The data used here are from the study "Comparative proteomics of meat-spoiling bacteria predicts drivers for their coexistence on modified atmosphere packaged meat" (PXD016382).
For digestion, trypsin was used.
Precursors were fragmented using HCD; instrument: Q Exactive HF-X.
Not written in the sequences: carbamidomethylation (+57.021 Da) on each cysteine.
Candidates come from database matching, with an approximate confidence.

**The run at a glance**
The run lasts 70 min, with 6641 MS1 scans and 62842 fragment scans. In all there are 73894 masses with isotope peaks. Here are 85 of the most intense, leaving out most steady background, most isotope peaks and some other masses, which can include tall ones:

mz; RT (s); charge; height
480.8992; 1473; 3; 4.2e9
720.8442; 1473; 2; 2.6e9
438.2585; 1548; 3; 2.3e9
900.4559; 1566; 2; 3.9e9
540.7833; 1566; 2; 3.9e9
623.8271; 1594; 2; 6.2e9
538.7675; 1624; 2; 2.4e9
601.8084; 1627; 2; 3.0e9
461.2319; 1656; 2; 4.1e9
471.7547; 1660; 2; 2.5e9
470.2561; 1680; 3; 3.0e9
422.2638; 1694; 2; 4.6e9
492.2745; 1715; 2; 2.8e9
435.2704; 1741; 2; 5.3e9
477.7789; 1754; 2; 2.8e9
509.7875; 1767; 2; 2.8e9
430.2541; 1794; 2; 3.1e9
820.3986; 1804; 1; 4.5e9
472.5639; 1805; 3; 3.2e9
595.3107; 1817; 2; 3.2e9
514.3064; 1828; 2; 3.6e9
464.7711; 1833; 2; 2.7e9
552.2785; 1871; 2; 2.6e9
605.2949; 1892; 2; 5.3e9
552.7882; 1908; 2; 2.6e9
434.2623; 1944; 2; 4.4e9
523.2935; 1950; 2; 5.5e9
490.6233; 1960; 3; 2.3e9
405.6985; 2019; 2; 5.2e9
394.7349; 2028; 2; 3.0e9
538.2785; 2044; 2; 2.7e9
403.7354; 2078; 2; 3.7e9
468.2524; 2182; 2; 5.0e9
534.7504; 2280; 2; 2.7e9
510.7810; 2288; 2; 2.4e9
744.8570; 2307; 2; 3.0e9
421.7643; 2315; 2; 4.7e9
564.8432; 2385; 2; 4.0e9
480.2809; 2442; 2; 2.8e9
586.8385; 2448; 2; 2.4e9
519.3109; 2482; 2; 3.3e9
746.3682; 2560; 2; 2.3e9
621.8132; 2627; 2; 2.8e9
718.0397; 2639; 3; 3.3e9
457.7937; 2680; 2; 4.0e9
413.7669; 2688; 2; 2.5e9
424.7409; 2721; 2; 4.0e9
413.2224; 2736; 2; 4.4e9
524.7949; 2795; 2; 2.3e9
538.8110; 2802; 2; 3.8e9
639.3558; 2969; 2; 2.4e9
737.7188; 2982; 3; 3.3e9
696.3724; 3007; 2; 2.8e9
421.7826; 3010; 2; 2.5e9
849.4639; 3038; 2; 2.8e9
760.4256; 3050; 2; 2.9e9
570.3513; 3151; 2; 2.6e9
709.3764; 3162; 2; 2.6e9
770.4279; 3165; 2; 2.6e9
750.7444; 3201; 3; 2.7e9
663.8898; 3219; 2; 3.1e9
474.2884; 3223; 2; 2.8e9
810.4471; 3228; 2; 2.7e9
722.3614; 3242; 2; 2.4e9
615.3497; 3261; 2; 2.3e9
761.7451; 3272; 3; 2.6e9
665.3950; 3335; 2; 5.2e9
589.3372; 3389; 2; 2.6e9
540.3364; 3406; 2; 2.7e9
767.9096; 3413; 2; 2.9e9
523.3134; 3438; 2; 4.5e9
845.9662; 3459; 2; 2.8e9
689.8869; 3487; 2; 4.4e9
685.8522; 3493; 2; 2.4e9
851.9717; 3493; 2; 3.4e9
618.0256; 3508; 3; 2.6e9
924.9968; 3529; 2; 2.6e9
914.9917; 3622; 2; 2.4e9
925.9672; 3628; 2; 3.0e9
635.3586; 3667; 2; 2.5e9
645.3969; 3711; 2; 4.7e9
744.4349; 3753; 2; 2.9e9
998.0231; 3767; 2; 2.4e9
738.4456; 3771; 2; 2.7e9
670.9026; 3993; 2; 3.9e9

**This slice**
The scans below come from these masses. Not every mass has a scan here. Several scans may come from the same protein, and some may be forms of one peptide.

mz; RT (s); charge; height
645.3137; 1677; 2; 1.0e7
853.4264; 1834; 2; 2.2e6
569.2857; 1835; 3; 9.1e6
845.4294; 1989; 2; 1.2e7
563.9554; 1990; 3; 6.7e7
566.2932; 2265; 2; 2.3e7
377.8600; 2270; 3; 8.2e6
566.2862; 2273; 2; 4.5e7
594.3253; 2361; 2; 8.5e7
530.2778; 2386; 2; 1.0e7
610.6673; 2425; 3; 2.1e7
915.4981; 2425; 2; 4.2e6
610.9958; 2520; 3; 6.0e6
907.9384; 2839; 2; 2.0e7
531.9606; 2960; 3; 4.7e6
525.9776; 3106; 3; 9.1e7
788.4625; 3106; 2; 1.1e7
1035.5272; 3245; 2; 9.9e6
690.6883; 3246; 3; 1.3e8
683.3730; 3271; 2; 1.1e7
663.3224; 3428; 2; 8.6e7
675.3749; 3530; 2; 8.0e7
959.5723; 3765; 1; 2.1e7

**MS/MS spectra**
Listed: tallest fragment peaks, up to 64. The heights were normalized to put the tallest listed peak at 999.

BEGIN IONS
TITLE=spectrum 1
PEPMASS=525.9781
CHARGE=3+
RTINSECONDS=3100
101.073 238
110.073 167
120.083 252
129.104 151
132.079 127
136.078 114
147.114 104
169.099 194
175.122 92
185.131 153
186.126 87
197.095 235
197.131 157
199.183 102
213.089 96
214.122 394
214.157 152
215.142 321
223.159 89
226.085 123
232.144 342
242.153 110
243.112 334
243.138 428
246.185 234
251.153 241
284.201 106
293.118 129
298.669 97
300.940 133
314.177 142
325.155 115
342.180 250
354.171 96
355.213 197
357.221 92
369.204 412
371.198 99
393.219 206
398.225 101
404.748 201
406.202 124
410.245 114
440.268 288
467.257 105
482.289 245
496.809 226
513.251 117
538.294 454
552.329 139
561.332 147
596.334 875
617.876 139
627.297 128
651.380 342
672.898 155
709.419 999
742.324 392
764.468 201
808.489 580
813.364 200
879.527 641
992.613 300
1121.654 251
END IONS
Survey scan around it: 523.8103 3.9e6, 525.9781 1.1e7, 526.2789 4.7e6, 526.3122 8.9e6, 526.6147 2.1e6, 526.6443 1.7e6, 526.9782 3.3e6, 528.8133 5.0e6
What each peak is: 175.12: y1; 232.14: y2; 369.20: y3; 482.29: y4; 596.33: y5; 298.67: y5(2+); 709.42: y6; 355.21: y6(2+); 808.49: y7; 404.75: y7(2+); 879.53: y8; 440.27: y8(2+); 992.61: y9; 496.81: y9(2+); 1121.65: y10; 561.33: y10(2+); 617.88: y11(2+); 214.12: b2; 342.18: b3; 672.90: b12(2+); 552.33: y10-H2O(2+); 197.10: b2-NH3; 325.16: b3-NH3; 186.13: a2; 185.13: int(LA); 214.16: int(QL-CO); 215.14: int(LE-CO); 242.15: int(QL); 243.11: int(NQ); 243.14: int(LE); 284.20: int(LAV); 314.18: int(ELA); 371.20: int(QLE); 101.07: immonium Q; 110.07: immonium H
Ranking:
1. VNQLELAVINLHGR	very strong
Probable second peptide in the scan: HLFDNDALIYEVK [z=3] - 147.11: y1; 246.19: y2; 251.15: b2; 398.23: b3; 513.25: b4; 538.29: y4; 627.30: b5; 651.38: y5; 742.32: b6; 764.47: y6; 813.36: b7

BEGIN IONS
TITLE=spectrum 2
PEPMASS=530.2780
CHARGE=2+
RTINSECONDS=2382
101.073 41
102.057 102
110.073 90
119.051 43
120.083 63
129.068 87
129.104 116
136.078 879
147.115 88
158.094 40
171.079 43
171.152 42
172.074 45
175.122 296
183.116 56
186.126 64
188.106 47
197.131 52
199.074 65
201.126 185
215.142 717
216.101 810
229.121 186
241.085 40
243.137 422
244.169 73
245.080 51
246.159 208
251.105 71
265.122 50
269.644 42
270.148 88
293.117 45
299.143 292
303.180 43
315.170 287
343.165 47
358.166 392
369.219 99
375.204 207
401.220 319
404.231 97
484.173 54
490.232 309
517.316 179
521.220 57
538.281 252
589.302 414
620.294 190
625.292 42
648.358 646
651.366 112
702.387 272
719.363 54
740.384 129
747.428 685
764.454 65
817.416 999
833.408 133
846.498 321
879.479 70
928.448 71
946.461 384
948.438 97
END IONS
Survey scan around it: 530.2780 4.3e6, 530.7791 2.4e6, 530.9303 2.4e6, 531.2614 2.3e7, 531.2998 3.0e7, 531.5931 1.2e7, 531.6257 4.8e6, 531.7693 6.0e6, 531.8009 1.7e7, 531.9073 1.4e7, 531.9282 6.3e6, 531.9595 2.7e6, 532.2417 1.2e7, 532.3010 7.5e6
What each peak is: 175.12: y1; 246.16: y2; 375.20: y3; 490.23: y4; 589.30: y5; 702.39: y6; 817.42: y7; 946.46: y8; 243.14: b2; 358.17: b3; 158.09: y1-NH3; 928.45: y8-H2O; 215.14: a2; 102.06: immonium E
Ranking:
1. IEDLVDEAR	very strong
Probable second peptide in the scan: YYEEQDLIHPER [z=3] - 401.22: y3; 538.28: y4; 651.37: y5; 764.45: y6; 879.48: y7

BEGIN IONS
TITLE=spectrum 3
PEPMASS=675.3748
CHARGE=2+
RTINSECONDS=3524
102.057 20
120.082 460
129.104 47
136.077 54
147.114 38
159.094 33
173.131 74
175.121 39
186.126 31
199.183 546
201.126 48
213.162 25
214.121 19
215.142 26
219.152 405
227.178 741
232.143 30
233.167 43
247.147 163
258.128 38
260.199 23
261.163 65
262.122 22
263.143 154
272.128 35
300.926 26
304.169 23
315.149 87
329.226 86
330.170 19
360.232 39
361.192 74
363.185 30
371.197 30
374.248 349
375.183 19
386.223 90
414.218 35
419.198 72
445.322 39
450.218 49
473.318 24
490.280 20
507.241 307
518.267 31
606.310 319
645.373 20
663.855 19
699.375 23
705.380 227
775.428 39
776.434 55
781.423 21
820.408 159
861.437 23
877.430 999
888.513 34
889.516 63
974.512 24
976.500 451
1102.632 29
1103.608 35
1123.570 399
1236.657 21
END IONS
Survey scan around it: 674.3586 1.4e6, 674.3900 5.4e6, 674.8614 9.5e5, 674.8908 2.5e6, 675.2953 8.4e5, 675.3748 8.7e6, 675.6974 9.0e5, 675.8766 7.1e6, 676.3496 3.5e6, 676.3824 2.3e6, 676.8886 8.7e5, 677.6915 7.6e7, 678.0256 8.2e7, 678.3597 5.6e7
What each peak is: 175.12: y1; 232.14: y2; 363.19: y3; 450.22: y4; 507.24: y5; 606.31: y6; 705.38: y7; 820.41: y8; 877.43: y9; 976.50: y10; 1123.57: y11; 1236.66: y12; 227.18: b2; 374.25: b3; 473.32: b4; 645.37: b6; 199.18: a2; 445.32: a4; 219.15: int(FV-CO); 233.17: int(LF-CO); 247.15: int(FV); 261.16: int(LF); 272.13: int(VGD); 304.17: int(FVG); 360.23: int(LFV); 371.20: int(VGDV); 419.20: int(FVGD); 120.08: immonium F
Ranking:
1. LLFVGDVVGSMGR	very strong

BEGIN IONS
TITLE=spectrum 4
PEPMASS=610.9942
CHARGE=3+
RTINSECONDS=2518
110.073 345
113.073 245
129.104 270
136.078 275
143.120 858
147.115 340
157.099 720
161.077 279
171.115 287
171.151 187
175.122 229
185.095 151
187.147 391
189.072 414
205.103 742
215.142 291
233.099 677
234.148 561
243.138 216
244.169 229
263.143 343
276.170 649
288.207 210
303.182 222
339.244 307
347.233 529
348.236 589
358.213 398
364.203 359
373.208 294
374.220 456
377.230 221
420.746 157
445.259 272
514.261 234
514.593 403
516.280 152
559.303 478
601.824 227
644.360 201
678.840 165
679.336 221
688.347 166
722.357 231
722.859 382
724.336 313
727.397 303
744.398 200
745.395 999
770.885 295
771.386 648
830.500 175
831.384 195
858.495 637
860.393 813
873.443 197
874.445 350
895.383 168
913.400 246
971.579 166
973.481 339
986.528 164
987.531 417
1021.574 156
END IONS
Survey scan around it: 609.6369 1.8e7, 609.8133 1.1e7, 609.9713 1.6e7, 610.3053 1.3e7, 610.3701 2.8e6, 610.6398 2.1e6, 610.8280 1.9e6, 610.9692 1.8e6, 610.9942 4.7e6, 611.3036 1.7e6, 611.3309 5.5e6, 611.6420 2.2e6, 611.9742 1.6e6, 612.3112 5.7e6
What each peak is: 175.12: y1; 303.18: y3; 374.22: y4; 445.26: y5; 559.30: y6; 688.35: y7; 860.39: y9; 973.48: y10; 644.36: b5; 373.21: b6(2+); 858.50: b7; 971.58: b8; 727.40: b6-H2O; 364.20: b6-H2O(2+); 420.75: b7-H2O(2+); 830.50: a7; 136.08: immonium Y
Ranking:
1. YRPQVTILN[Deamidated]GENAAAGR	strong

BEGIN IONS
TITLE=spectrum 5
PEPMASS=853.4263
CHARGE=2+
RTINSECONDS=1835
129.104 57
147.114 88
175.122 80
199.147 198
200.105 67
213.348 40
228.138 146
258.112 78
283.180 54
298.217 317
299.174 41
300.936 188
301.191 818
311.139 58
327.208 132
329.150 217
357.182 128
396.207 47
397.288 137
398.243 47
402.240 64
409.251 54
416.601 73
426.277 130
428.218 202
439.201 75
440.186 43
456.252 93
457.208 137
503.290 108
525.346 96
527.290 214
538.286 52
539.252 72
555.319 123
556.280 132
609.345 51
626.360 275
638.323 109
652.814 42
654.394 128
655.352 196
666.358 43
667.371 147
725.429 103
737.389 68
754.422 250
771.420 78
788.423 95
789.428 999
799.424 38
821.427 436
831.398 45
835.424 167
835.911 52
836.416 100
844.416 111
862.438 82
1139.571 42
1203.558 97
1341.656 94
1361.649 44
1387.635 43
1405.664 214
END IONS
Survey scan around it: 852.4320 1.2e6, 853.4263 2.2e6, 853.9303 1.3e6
What each peak is: 147.11: y1; 301.19: y3; 402.24: y4; 503.29: y5; 844.42: y8; 862.44: b7; 1203.56: b10; 652.81: b11(2+); 1405.66: b12; 129.10: y1-H2O; 283.18: y3-H2O; 1139.57: b10-CH4SO; 1341.66: b12-CH4SO; 1387.64: b12-H2O; 821.43: prec-CH4SO(2+)
Ranking:
1. M[Oxidation]IRPANYPEDTTPGK	strong

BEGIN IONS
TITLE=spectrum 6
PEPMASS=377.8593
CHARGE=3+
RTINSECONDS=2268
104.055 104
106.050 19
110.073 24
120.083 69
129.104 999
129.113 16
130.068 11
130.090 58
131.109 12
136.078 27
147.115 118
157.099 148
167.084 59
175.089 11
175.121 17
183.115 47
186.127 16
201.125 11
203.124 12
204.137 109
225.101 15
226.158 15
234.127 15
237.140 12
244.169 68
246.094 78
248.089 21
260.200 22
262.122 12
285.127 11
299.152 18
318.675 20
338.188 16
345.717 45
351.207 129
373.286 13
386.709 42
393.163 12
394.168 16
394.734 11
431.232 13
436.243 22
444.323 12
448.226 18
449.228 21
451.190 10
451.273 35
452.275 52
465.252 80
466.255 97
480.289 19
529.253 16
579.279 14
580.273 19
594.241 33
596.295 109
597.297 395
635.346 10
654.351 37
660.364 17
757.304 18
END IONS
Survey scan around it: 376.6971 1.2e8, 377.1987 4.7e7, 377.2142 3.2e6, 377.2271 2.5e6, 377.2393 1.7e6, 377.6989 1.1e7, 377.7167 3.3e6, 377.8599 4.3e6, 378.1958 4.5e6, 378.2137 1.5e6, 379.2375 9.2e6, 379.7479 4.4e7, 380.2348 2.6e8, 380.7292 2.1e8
What each peak is: 147.12: y1; 244.17: y2; 635.35: y5; 386.71: y6(2+); 436.24: y7(2+); 129.10: y1-H2O; 130.09: y1-NH3; 226.16: y2-H2O; 594.24: b5-H2O; 757.30: b6-H2O; 104.06: immonium M; 110.07: immonium H; 136.08: immonium Y
Ranking:
1. EMVHDYLPK	strong

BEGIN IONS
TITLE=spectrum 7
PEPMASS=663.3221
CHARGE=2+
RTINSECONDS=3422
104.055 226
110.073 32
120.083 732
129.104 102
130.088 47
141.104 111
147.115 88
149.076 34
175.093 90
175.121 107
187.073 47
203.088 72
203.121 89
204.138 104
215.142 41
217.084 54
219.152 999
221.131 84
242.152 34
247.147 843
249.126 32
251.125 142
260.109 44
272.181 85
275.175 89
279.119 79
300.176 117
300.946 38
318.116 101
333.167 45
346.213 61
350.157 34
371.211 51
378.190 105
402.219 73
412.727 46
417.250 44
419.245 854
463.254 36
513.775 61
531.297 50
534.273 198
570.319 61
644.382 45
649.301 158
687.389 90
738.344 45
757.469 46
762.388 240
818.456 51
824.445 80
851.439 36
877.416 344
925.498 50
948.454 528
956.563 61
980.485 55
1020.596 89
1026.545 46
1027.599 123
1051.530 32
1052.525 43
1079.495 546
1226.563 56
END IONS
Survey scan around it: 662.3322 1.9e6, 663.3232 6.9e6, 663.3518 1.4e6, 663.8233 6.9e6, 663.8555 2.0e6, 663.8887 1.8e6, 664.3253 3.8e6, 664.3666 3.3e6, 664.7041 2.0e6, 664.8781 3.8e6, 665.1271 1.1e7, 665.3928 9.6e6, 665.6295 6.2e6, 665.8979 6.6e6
What each peak is: 175.12: y1; 419.25: y3; 534.27: y4; 649.30: y5; 762.39: y6; 877.42: y7; 948.45: y8; 1079.50: y9; 1226.56: y10; 247.15: b2; 378.19: b3; 402.22: y3-NH3; 219.15: a2; 175.09: int(MA-CO); 187.07: int(AD); 203.09: int(MA); 251.13: int(FM-CO); 279.12: int(FM); 318.12: int(MAD); 350.16: int(FMA); 104.06: immonium M; 120.08: immonium F
Ranking:
1. VFMADLDDPFR	very strong
Probable second peptide in the scan: LWAAQLINAAQK [z=2] - 147.12: y1; 275.18: y2; 300.18: b2; 346.21: y3; 371.21: b3; 417.25: y4; 531.30: y5; 644.38: y6; 757.47: y7; 956.56: y9; 1027.60: y10

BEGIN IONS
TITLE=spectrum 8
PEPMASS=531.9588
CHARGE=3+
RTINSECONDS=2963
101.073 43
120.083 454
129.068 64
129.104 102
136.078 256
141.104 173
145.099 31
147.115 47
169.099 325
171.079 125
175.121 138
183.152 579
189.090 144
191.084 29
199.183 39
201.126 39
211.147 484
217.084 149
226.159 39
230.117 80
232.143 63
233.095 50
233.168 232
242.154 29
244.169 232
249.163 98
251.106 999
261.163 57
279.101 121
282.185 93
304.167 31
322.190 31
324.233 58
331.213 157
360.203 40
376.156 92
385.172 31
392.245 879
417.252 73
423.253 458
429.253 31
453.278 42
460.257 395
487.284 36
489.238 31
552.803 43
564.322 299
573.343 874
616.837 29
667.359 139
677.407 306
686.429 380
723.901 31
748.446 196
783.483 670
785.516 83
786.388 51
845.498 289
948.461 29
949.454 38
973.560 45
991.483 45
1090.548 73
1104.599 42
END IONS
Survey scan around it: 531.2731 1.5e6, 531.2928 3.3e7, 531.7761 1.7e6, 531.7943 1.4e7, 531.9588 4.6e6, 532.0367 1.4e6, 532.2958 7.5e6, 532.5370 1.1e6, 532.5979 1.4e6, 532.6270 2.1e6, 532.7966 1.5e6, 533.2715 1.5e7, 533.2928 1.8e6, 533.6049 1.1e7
What each peak is: 147.12: y1; 244.17: y2; 973.56: y8; 487.28: y8(2+); 1104.60: y9; 552.80: y9(2+); 616.84: y10(2+); 667.36: y11(2+); 723.90: y12(2+); 261.16: b2; 129.10: y1-H2O; 226.16: y2-H2O; 233.17: a2; 101.07: immonium Q; 120.08: immonium F
Ranking:
1. FLTQMPTRFEVPK	strong
Probable second peptide in the scan: TDPAIFLER [z=2] - 175.12: y1; 217.08: b2; 304.17: y2; 417.25: y3; 564.32: y4; 677.41: y5; 748.45: y6; 845.50: y7

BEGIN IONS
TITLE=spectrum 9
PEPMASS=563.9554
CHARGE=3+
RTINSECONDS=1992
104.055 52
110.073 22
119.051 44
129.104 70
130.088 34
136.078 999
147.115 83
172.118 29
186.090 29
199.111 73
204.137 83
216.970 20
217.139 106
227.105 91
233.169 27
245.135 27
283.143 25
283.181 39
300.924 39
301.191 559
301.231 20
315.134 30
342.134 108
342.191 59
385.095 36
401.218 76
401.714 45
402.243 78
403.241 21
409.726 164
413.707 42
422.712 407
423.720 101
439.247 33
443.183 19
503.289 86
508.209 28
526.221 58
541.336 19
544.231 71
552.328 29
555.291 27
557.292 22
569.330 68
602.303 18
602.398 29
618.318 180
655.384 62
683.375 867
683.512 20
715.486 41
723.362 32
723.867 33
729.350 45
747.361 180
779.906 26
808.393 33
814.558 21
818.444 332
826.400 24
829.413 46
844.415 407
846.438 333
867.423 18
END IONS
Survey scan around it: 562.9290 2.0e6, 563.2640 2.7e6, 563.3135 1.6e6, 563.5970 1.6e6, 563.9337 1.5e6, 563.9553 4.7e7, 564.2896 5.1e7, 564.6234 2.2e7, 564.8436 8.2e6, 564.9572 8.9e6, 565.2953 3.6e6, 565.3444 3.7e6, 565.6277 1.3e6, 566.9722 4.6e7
Relative to scan 5, the neutral mass is about 15.99 Da lighter. The peaks in common include that scan's y1, y3, y4, y5 and y8. Shifted by that mass: that scan's b7 to 846.44.
What each peak is: 147.12: y1; 204.14: y2; 301.19: y3; 402.24: y4; 503.29: y5; 618.32: y6; 747.36: y7; 844.42: y8; 422.71: y8(2+); 723.36: y13(2+); 779.91: y14(2+); 245.14: b2; 569.33: b5; 683.38: b6; 342.19: b6(2+); 846.44: b7; 423.72: b7(2+); 129.10: y1-H2O; 130.09: y1-NH3; 283.18: y3-H2O; 729.35: y7-H2O; 826.40: y8-H2O; 413.71: y8-H2O(2+); 829.41: b7-NH3; 217.14: a2; 541.34: a5; 655.38: a6; 818.44: a7; 186.09: int(AN); 199.11: int(TP); 227.11: int(PE); 283.14: int(PAN); 342.13: int(PED); 439.25: int(RPAN); 443.18: int(PEDT); 544.23: int(PEDTT); 104.06: immonium M; 136.08: immonium Y; 723.87: y13(2+) isotope
Ranking:
1. MIRPANYPEDTTPGK	very strong

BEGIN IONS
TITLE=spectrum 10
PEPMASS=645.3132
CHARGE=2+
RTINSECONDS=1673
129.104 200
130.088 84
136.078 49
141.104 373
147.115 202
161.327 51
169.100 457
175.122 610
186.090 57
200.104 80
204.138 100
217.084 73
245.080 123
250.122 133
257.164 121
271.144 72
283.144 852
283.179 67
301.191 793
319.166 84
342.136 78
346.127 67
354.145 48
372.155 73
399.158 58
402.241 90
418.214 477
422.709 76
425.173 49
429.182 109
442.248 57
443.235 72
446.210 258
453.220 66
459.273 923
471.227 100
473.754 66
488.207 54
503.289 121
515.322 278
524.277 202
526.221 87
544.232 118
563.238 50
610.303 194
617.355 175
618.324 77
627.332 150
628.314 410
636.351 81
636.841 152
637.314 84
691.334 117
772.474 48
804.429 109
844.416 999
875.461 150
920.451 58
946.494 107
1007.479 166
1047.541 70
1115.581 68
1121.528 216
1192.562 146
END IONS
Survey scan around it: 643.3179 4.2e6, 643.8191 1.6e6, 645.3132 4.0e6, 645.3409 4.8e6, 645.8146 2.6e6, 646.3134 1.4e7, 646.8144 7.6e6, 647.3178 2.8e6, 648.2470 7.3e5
Compared with scan 9, the neutral mass is about 400.23 Da lighter. Shared peaks include scan 9's y1, y2, y3, y4, y5, y6, y8 and y8(2+). Shifted by that mass: scan 9's b5 to 169.10 (b2 here), b6 to 283.14 (b3 here), b7 to 446.21 (b4 here).
What each peak is: 147.12: y1; 204.14: y2; 301.19: y3; 402.24: y4; 503.29: y5; 618.32: y6; 844.42: y8; 422.71: y8(2+); 1007.48: y9; 1121.53: y10; 1192.56: y11; 169.10: b2; 283.14: b3; 446.21: b4; 129.10: y1-H2O; 130.09: y1-NH3; 283.18: y3-H2O; 429.18: b4-NH3; 141.10: a2; 418.21: a4; 186.09: int(AN); 217.08: int(DT); 245.08: int(ED); 342.14: int(PED); 346.13: int(EDT); 544.23: int(PEDTT); 136.08: immonium Y
Ranking:
1. PANYPEDTTPGK	very strong

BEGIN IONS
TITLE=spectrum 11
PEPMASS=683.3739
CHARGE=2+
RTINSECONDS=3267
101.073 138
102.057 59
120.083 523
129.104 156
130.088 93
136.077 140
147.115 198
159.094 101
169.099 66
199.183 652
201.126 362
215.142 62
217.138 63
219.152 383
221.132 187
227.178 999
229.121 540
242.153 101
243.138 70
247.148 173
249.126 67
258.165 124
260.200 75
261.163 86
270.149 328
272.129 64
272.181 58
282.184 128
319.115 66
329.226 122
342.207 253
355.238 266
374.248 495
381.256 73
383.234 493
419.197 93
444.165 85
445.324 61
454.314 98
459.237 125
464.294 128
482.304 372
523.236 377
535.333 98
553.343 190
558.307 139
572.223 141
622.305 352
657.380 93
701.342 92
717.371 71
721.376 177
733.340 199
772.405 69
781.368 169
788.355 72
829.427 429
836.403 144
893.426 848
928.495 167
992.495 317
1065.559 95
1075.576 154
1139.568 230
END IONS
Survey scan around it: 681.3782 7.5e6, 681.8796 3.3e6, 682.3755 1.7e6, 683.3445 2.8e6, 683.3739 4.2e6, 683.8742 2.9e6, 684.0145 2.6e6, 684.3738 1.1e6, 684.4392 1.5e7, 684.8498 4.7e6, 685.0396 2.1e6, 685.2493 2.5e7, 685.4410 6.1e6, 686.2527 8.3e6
Compared with scan 3, the neutral mass is about 16.00 Da heavier. The peaks in common include that scan's b2 and b3. Shifted by that mass: scan 3's y5 to 523.24, y6 to 622.31, y7 to 721.38, y8 to 836.40, y9 to 893.43.
What each peak is: 523.24: y5; 622.31: y6; 721.38: y7; 836.40: y8; 893.43: y9; 992.50: y10; 1139.57: y11; 227.18: b2; 374.25: b3; 459.24: y5-CH4SO; 558.31: y6-CH4SO; 657.38: y7-CH4SO; 772.41: y8-CH4SO; 829.43: y9-CH4SO; 928.50: y10-CH4SO; 199.18: a2; 272.13: int(VGD); 419.20: int(FVGD); 120.08: immonium F
Ranking:
1. LLFVGDVVGSM[Oxidation]GR	very strong

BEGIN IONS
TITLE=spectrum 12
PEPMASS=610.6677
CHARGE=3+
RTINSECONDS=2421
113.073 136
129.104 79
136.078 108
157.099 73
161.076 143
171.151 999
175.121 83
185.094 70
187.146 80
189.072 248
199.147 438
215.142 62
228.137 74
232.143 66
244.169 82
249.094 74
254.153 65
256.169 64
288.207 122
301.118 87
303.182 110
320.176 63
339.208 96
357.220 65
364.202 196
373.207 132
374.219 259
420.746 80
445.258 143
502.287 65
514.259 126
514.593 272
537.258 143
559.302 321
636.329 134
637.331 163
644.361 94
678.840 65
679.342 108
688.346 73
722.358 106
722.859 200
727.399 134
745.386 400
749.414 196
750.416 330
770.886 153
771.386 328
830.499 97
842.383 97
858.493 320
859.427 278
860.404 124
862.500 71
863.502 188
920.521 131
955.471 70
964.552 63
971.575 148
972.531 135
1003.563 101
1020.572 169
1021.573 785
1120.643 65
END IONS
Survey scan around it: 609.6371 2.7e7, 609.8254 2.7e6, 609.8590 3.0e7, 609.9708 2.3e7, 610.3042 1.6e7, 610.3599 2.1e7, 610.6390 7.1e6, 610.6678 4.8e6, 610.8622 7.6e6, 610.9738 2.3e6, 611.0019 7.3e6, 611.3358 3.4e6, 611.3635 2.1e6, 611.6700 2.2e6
Against scan 4, the neutral mass is about 0.98 Da lighter. Recurring here: that scan's b7, b8, y1, y3, y4, y5, y6 and y7.
What each peak is: 175.12: y1; 232.14: y2; 303.18: y3; 374.22: y4; 445.26: y5; 559.30: y6; 688.35: y7; 320.18: b2; 644.36: b5; 373.21: b6(2+); 858.49: b7; 971.58: b8; 842.38: y9-NH3; 955.47: y10-NH3; 727.40: b6-H2O; 364.20: b6-H2O(2+); 420.75: b7-H2O(2+); 830.50: a7; 301.12: int(NGE); 136.08: immonium Y
Ranking:
1. YRPQVTILNGENAAAGR	very strong

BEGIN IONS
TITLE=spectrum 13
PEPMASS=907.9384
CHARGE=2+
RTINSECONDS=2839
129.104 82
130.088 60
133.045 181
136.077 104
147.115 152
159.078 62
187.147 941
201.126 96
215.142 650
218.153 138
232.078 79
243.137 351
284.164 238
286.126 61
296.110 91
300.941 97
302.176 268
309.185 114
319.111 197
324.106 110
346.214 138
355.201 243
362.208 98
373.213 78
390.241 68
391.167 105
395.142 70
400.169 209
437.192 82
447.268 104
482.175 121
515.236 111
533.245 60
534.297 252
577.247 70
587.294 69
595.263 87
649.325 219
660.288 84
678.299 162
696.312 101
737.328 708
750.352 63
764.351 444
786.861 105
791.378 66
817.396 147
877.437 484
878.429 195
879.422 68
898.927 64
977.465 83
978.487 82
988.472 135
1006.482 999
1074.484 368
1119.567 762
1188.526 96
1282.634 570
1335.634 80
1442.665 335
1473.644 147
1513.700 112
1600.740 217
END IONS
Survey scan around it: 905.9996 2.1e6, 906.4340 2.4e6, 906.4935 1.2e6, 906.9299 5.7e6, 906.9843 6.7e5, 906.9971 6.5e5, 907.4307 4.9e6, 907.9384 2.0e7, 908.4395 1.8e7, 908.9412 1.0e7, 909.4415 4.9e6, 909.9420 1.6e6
What each peak is: 147.12: y1; 218.15: y2; 346.21: y4; 534.30: y6; 649.33: y7; 764.35: y8; 877.44: y9; 1006.48: y10; 1119.57: y11; 1282.63: y12; 1442.67: y13; 1513.70: y14; 1600.74: y15; 215.14: b2; 302.18: b3; 373.21: b4; 533.25: b5; 696.31: b6; 129.10: y1-H2O; 130.09: y1-NH3; 201.13: y2-NH3; 988.47: y10-H2O; 284.16: b3-H2O; 355.20: b4-H2O; 515.24: b5-H2O; 678.30: b6-H2O; 187.15: a2; 898.93: prec-H2O(2+); 159.08: int(SA); 232.08: int(AC); 296.11: int(CY-CO); 319.11: int(SAC); 324.11: int(CY); 395.14: int(ACY); 437.19: int(CYI); 482.18: int(SACY); 133.05: immonium C(cam); 136.08: immonium Y
Ranking:
1. TLSACYIELDDSTGAAK	very strong
Probable second peptide in the scan: LEVPGMNPCPNCGELK [z=2] - 243.14: b2; 817.40: y7; 1074.48: y9; 1188.53: y10; 1473.64: y13

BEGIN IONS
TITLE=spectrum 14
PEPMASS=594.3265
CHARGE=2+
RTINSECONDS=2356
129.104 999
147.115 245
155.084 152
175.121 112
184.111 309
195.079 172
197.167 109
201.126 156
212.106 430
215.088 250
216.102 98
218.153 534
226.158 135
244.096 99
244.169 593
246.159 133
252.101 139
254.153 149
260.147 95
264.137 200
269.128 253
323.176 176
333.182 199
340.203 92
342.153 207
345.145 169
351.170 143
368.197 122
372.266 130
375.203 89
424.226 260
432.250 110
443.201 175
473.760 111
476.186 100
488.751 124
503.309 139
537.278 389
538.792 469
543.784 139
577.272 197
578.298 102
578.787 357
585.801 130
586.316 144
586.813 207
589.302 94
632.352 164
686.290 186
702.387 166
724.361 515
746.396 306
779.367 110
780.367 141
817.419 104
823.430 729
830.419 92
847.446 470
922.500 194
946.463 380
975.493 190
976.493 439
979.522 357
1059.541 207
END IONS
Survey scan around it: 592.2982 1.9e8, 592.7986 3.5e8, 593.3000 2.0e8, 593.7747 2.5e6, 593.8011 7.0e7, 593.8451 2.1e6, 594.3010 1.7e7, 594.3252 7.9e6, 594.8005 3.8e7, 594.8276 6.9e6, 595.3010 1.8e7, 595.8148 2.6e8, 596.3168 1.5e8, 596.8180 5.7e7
Relative to scan 2, the neutral mass is about 128.10 Da heavier. Shared peaks include that scan's y1, y2, y3, y5, y6, y7 and y8.
What each peak is: 175.12: y1; 246.16: y2; 375.20: y3; 589.30: y5; 702.39: y6; 817.42: y7; 946.46: y8; 1059.54: y9
Ranking:
1. KIEDLVDEAR	strong

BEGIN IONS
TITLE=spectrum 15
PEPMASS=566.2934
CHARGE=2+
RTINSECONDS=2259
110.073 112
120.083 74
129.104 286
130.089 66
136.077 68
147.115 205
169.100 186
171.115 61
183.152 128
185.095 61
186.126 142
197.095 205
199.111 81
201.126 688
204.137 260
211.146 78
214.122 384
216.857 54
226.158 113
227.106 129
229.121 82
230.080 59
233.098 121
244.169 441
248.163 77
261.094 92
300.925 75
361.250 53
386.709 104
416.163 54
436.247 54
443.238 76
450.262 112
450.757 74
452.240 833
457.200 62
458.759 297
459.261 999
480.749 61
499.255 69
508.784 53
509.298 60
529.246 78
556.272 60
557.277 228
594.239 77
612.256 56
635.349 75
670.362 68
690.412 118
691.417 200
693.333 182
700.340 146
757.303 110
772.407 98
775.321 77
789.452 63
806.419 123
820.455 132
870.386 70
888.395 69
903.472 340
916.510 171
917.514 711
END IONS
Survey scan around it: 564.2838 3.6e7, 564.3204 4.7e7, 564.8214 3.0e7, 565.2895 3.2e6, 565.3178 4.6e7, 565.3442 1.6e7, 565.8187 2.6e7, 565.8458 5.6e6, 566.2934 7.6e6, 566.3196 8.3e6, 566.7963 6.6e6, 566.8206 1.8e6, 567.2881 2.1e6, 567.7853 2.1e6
Same neutral mass as scan 6, in a different charge state and at about the same time. The peaks in common include scan 6's y1, y2, y5, y6(2+) and y7(2+).
What each peak is: 147.12: y1; 244.17: y2; 635.35: y5; 772.41: y6; 386.71: y6(2+); 436.25: y7(2+); 261.09: b2; 612.26: b5; 775.32: b6; 129.10: y1-H2O; 130.09: y1-NH3; 226.16: y2-H2O; 594.24: b5-H2O; 757.30: b6-H2O; 870.39: b7-H2O; 233.10: a2; 557.28: prec-H2O(2+); 110.07: immonium H; 136.08: immonium Y
Ranking:
1. EMVHDYLPK	strong
2. DIPLKDMDGK	very weak
Another sequence also explains some of the peaks.

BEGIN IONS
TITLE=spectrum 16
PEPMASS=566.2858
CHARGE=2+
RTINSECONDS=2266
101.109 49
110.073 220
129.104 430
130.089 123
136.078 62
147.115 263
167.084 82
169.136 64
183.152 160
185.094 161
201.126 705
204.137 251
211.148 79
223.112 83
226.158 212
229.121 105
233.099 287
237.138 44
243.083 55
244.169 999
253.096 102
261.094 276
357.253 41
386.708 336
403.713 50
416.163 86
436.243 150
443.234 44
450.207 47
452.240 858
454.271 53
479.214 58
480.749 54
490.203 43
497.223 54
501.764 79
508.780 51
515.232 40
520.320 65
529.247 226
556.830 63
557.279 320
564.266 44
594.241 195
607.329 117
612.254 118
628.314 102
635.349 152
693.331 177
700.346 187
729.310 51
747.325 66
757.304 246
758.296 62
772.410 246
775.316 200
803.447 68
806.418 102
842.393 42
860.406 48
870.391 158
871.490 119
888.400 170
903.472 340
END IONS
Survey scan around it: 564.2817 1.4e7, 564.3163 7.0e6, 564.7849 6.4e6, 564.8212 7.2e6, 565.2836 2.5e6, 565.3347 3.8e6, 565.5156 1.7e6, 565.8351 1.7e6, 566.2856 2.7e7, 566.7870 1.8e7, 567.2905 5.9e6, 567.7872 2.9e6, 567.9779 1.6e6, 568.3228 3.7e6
The same neutral mass as scan 6, in a different charge state and at about the same time. The peaks in common include that scan's y1, y2, y5, y6(2+) and y7(2+).
What each peak is: 147.12: y1; 244.17: y2; 357.25: y3; 520.32: y4; 635.35: y5; 772.41: y6; 386.71: y6(2+); 436.24: y7(2+); 501.76: y8(2+); 261.09: b2; 497.22: b4; 612.25: b5; 775.32: b6; 888.40: b7; 129.10: y1-H2O; 130.09: y1-NH3; 226.16: y2-H2O; 243.08: b2-H2O; 479.21: b4-H2O; 594.24: b5-H2O; 757.30: b6-H2O; 870.39: b7-H2O; 233.10: a2; 747.33: a6; 860.41: a7; 557.28: prec-H2O(2+); 183.15: int(LP-CO); 211.15: int(LP); 237.14: int(VH); 253.10: int(HD); 416.16: int(HDY); 515.23: int(VHDY); 529.25: int(HDYL); 101.11: immonium K; 110.07: immonium H; 136.08: immonium Y
Ranking:
1. EMVHDYLPK	very strong

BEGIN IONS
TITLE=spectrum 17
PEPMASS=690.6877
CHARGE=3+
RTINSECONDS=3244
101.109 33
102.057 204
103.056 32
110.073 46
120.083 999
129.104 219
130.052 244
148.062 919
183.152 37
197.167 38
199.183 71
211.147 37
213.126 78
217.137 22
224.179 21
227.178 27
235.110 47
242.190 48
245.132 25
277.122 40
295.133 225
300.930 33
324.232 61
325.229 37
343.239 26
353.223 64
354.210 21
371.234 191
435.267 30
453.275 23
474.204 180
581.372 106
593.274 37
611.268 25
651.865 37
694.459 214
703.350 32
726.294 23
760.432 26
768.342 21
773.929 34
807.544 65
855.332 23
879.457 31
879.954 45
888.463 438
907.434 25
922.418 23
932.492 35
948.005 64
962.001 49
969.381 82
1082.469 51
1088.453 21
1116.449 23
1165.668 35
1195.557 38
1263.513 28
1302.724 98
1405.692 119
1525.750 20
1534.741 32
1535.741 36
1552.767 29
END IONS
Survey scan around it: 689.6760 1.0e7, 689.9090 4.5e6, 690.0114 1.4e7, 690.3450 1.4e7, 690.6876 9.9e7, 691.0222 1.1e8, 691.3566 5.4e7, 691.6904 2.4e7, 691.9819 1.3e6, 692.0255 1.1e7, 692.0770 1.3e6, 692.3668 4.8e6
What each peak is: 148.06: y1; 295.13: y2; 1263.51: y11; 242.19: b2; 371.23: b3; 581.37: b5; 694.46: b6; 807.54: b7; 1165.67: b10; 1302.72: b11; 651.87: b11(2+); 773.93: b13(2+); 888.46: b16(2+); 962.00: b17(2+); 130.05: y1-H2O; 277.12: y2-H2O; 224.18: b2-H2O; 353.22: b3-H2O; 354.21: b3-NH3; 879.46: b16-H2O(2+); 879.95: b16-NH3(2+); 101.11: a1; 343.24: a3; 183.15: int(PI-CO); 199.18: int(IL-CO); 211.15: int(PI); 217.14: int(PF-CO); 227.18: int(IL); 245.13: int(PF); 324.23: int(PIL); 453.28: int(IEPI); 474.20: int(PFGGD); 102.06: immonium E; 110.07: immonium H; 120.08: immonium F
Ranking:
1. KIEPILINEDHPFGGDFE	very strong

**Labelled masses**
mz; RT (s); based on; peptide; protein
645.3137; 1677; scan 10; PANYPEDTTPGK; TIGR00282 family metallophosphoesterase (A0AAW9JUN1)
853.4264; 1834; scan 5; M[Oxidation]IRPANYPEDTTPGK; TIGR00282 family metallophosphoesterase (A0AAW9JUN1)
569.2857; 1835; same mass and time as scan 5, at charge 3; M[Oxidation]IRPANYPEDTTPGK; TIGR00282 family metallophosphoesterase (A0AAW9JUN1)
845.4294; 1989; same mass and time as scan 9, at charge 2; MIRPANYPEDTTPGK; TIGR00282 family metallophosphoesterase (A0AAW9JUN1)
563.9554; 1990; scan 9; MIRPANYPEDTTPGK; TIGR00282 family metallophosphoesterase (A0AAW9JUN1)
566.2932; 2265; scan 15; EMVHDYLPK; TIGR00282 family metallophosphoesterase (A0AAW9JUN1)
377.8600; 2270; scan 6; EMVHDYLPK; TIGR00282 family metallophosphoesterase (A0AAW9JUN1)
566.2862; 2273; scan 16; EMVHDYLPK; TIGR00282 family metallophosphoesterase (A0AAW9JUN1)
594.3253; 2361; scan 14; KIEDLVDEAR; TIGR00282 family metallophosphoesterase (A0AAW9JUN1)
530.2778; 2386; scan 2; IEDLVDEAR; TIGR00282 family metallophosphoesterase (A0AAW9JUN1)
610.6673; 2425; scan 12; YRPQVTILNGENAAAGR; TIGR00282 family metallophosphoesterase (A0AAW9JUN1)
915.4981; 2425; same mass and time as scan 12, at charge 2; YRPQVTILNGENAAAGR; TIGR00282 family metallophosphoesterase (A0AAW9JUN1)
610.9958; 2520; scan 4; YRPQVTILN[Deamidated]GENAAAGR; TIGR00282 family metallophosphoesterase (A0AAW9JUN1)
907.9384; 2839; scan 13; TLSACYIELDDSTGAAK; TIGR00282 family metallophosphoesterase (A0AAW9JUN1)
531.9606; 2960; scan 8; FLTQMPTRFEVPK; TIGR00282 family metallophosphoesterase (A0AAW9JUN1)
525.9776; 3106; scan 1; VNQLELAVINLHGR; TIGR00282 family metallophosphoesterase (A0AAW9JUN1)
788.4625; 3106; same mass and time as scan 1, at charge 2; VNQLELAVINLHGR; TIGR00282 family metallophosphoesterase (A0AAW9JUN1)
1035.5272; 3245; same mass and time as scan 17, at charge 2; KIEPILINEDHPFGGDFE; TIGR00282 family metallophosphoesterase (A0AAW9JUN1)
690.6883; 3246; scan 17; KIEPILINEDHPFGGDFE; TIGR00282 family metallophosphoesterase (A0AAW9JUN1)
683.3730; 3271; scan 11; LLFVGDVVGSM[Oxidation]GR; TIGR00282 family metallophosphoesterase (A0AAW9JUN1)
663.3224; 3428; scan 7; VFMADLDDPFR; TIGR00282 family metallophosphoesterase (A0AAW9JUN1)
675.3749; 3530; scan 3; LLFVGDVVGSMGR; TIGR00282 family metallophosphoesterase (A0AAW9JUN1)
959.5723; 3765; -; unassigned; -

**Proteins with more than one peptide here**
- Scans 1, 2, 3, 4, 5, 6, 7, 8, 9, 10, 11, 12, 13, 14, 15, 16 and 17: 12 peptides of TIGR00282 family metallophosphoesterase (RAK27_06455, A0AAW9JUN1). These scans cover residues 3-24, 29-45, 85-99, 106-140, 218-230 and 235-269 of its 269 residues.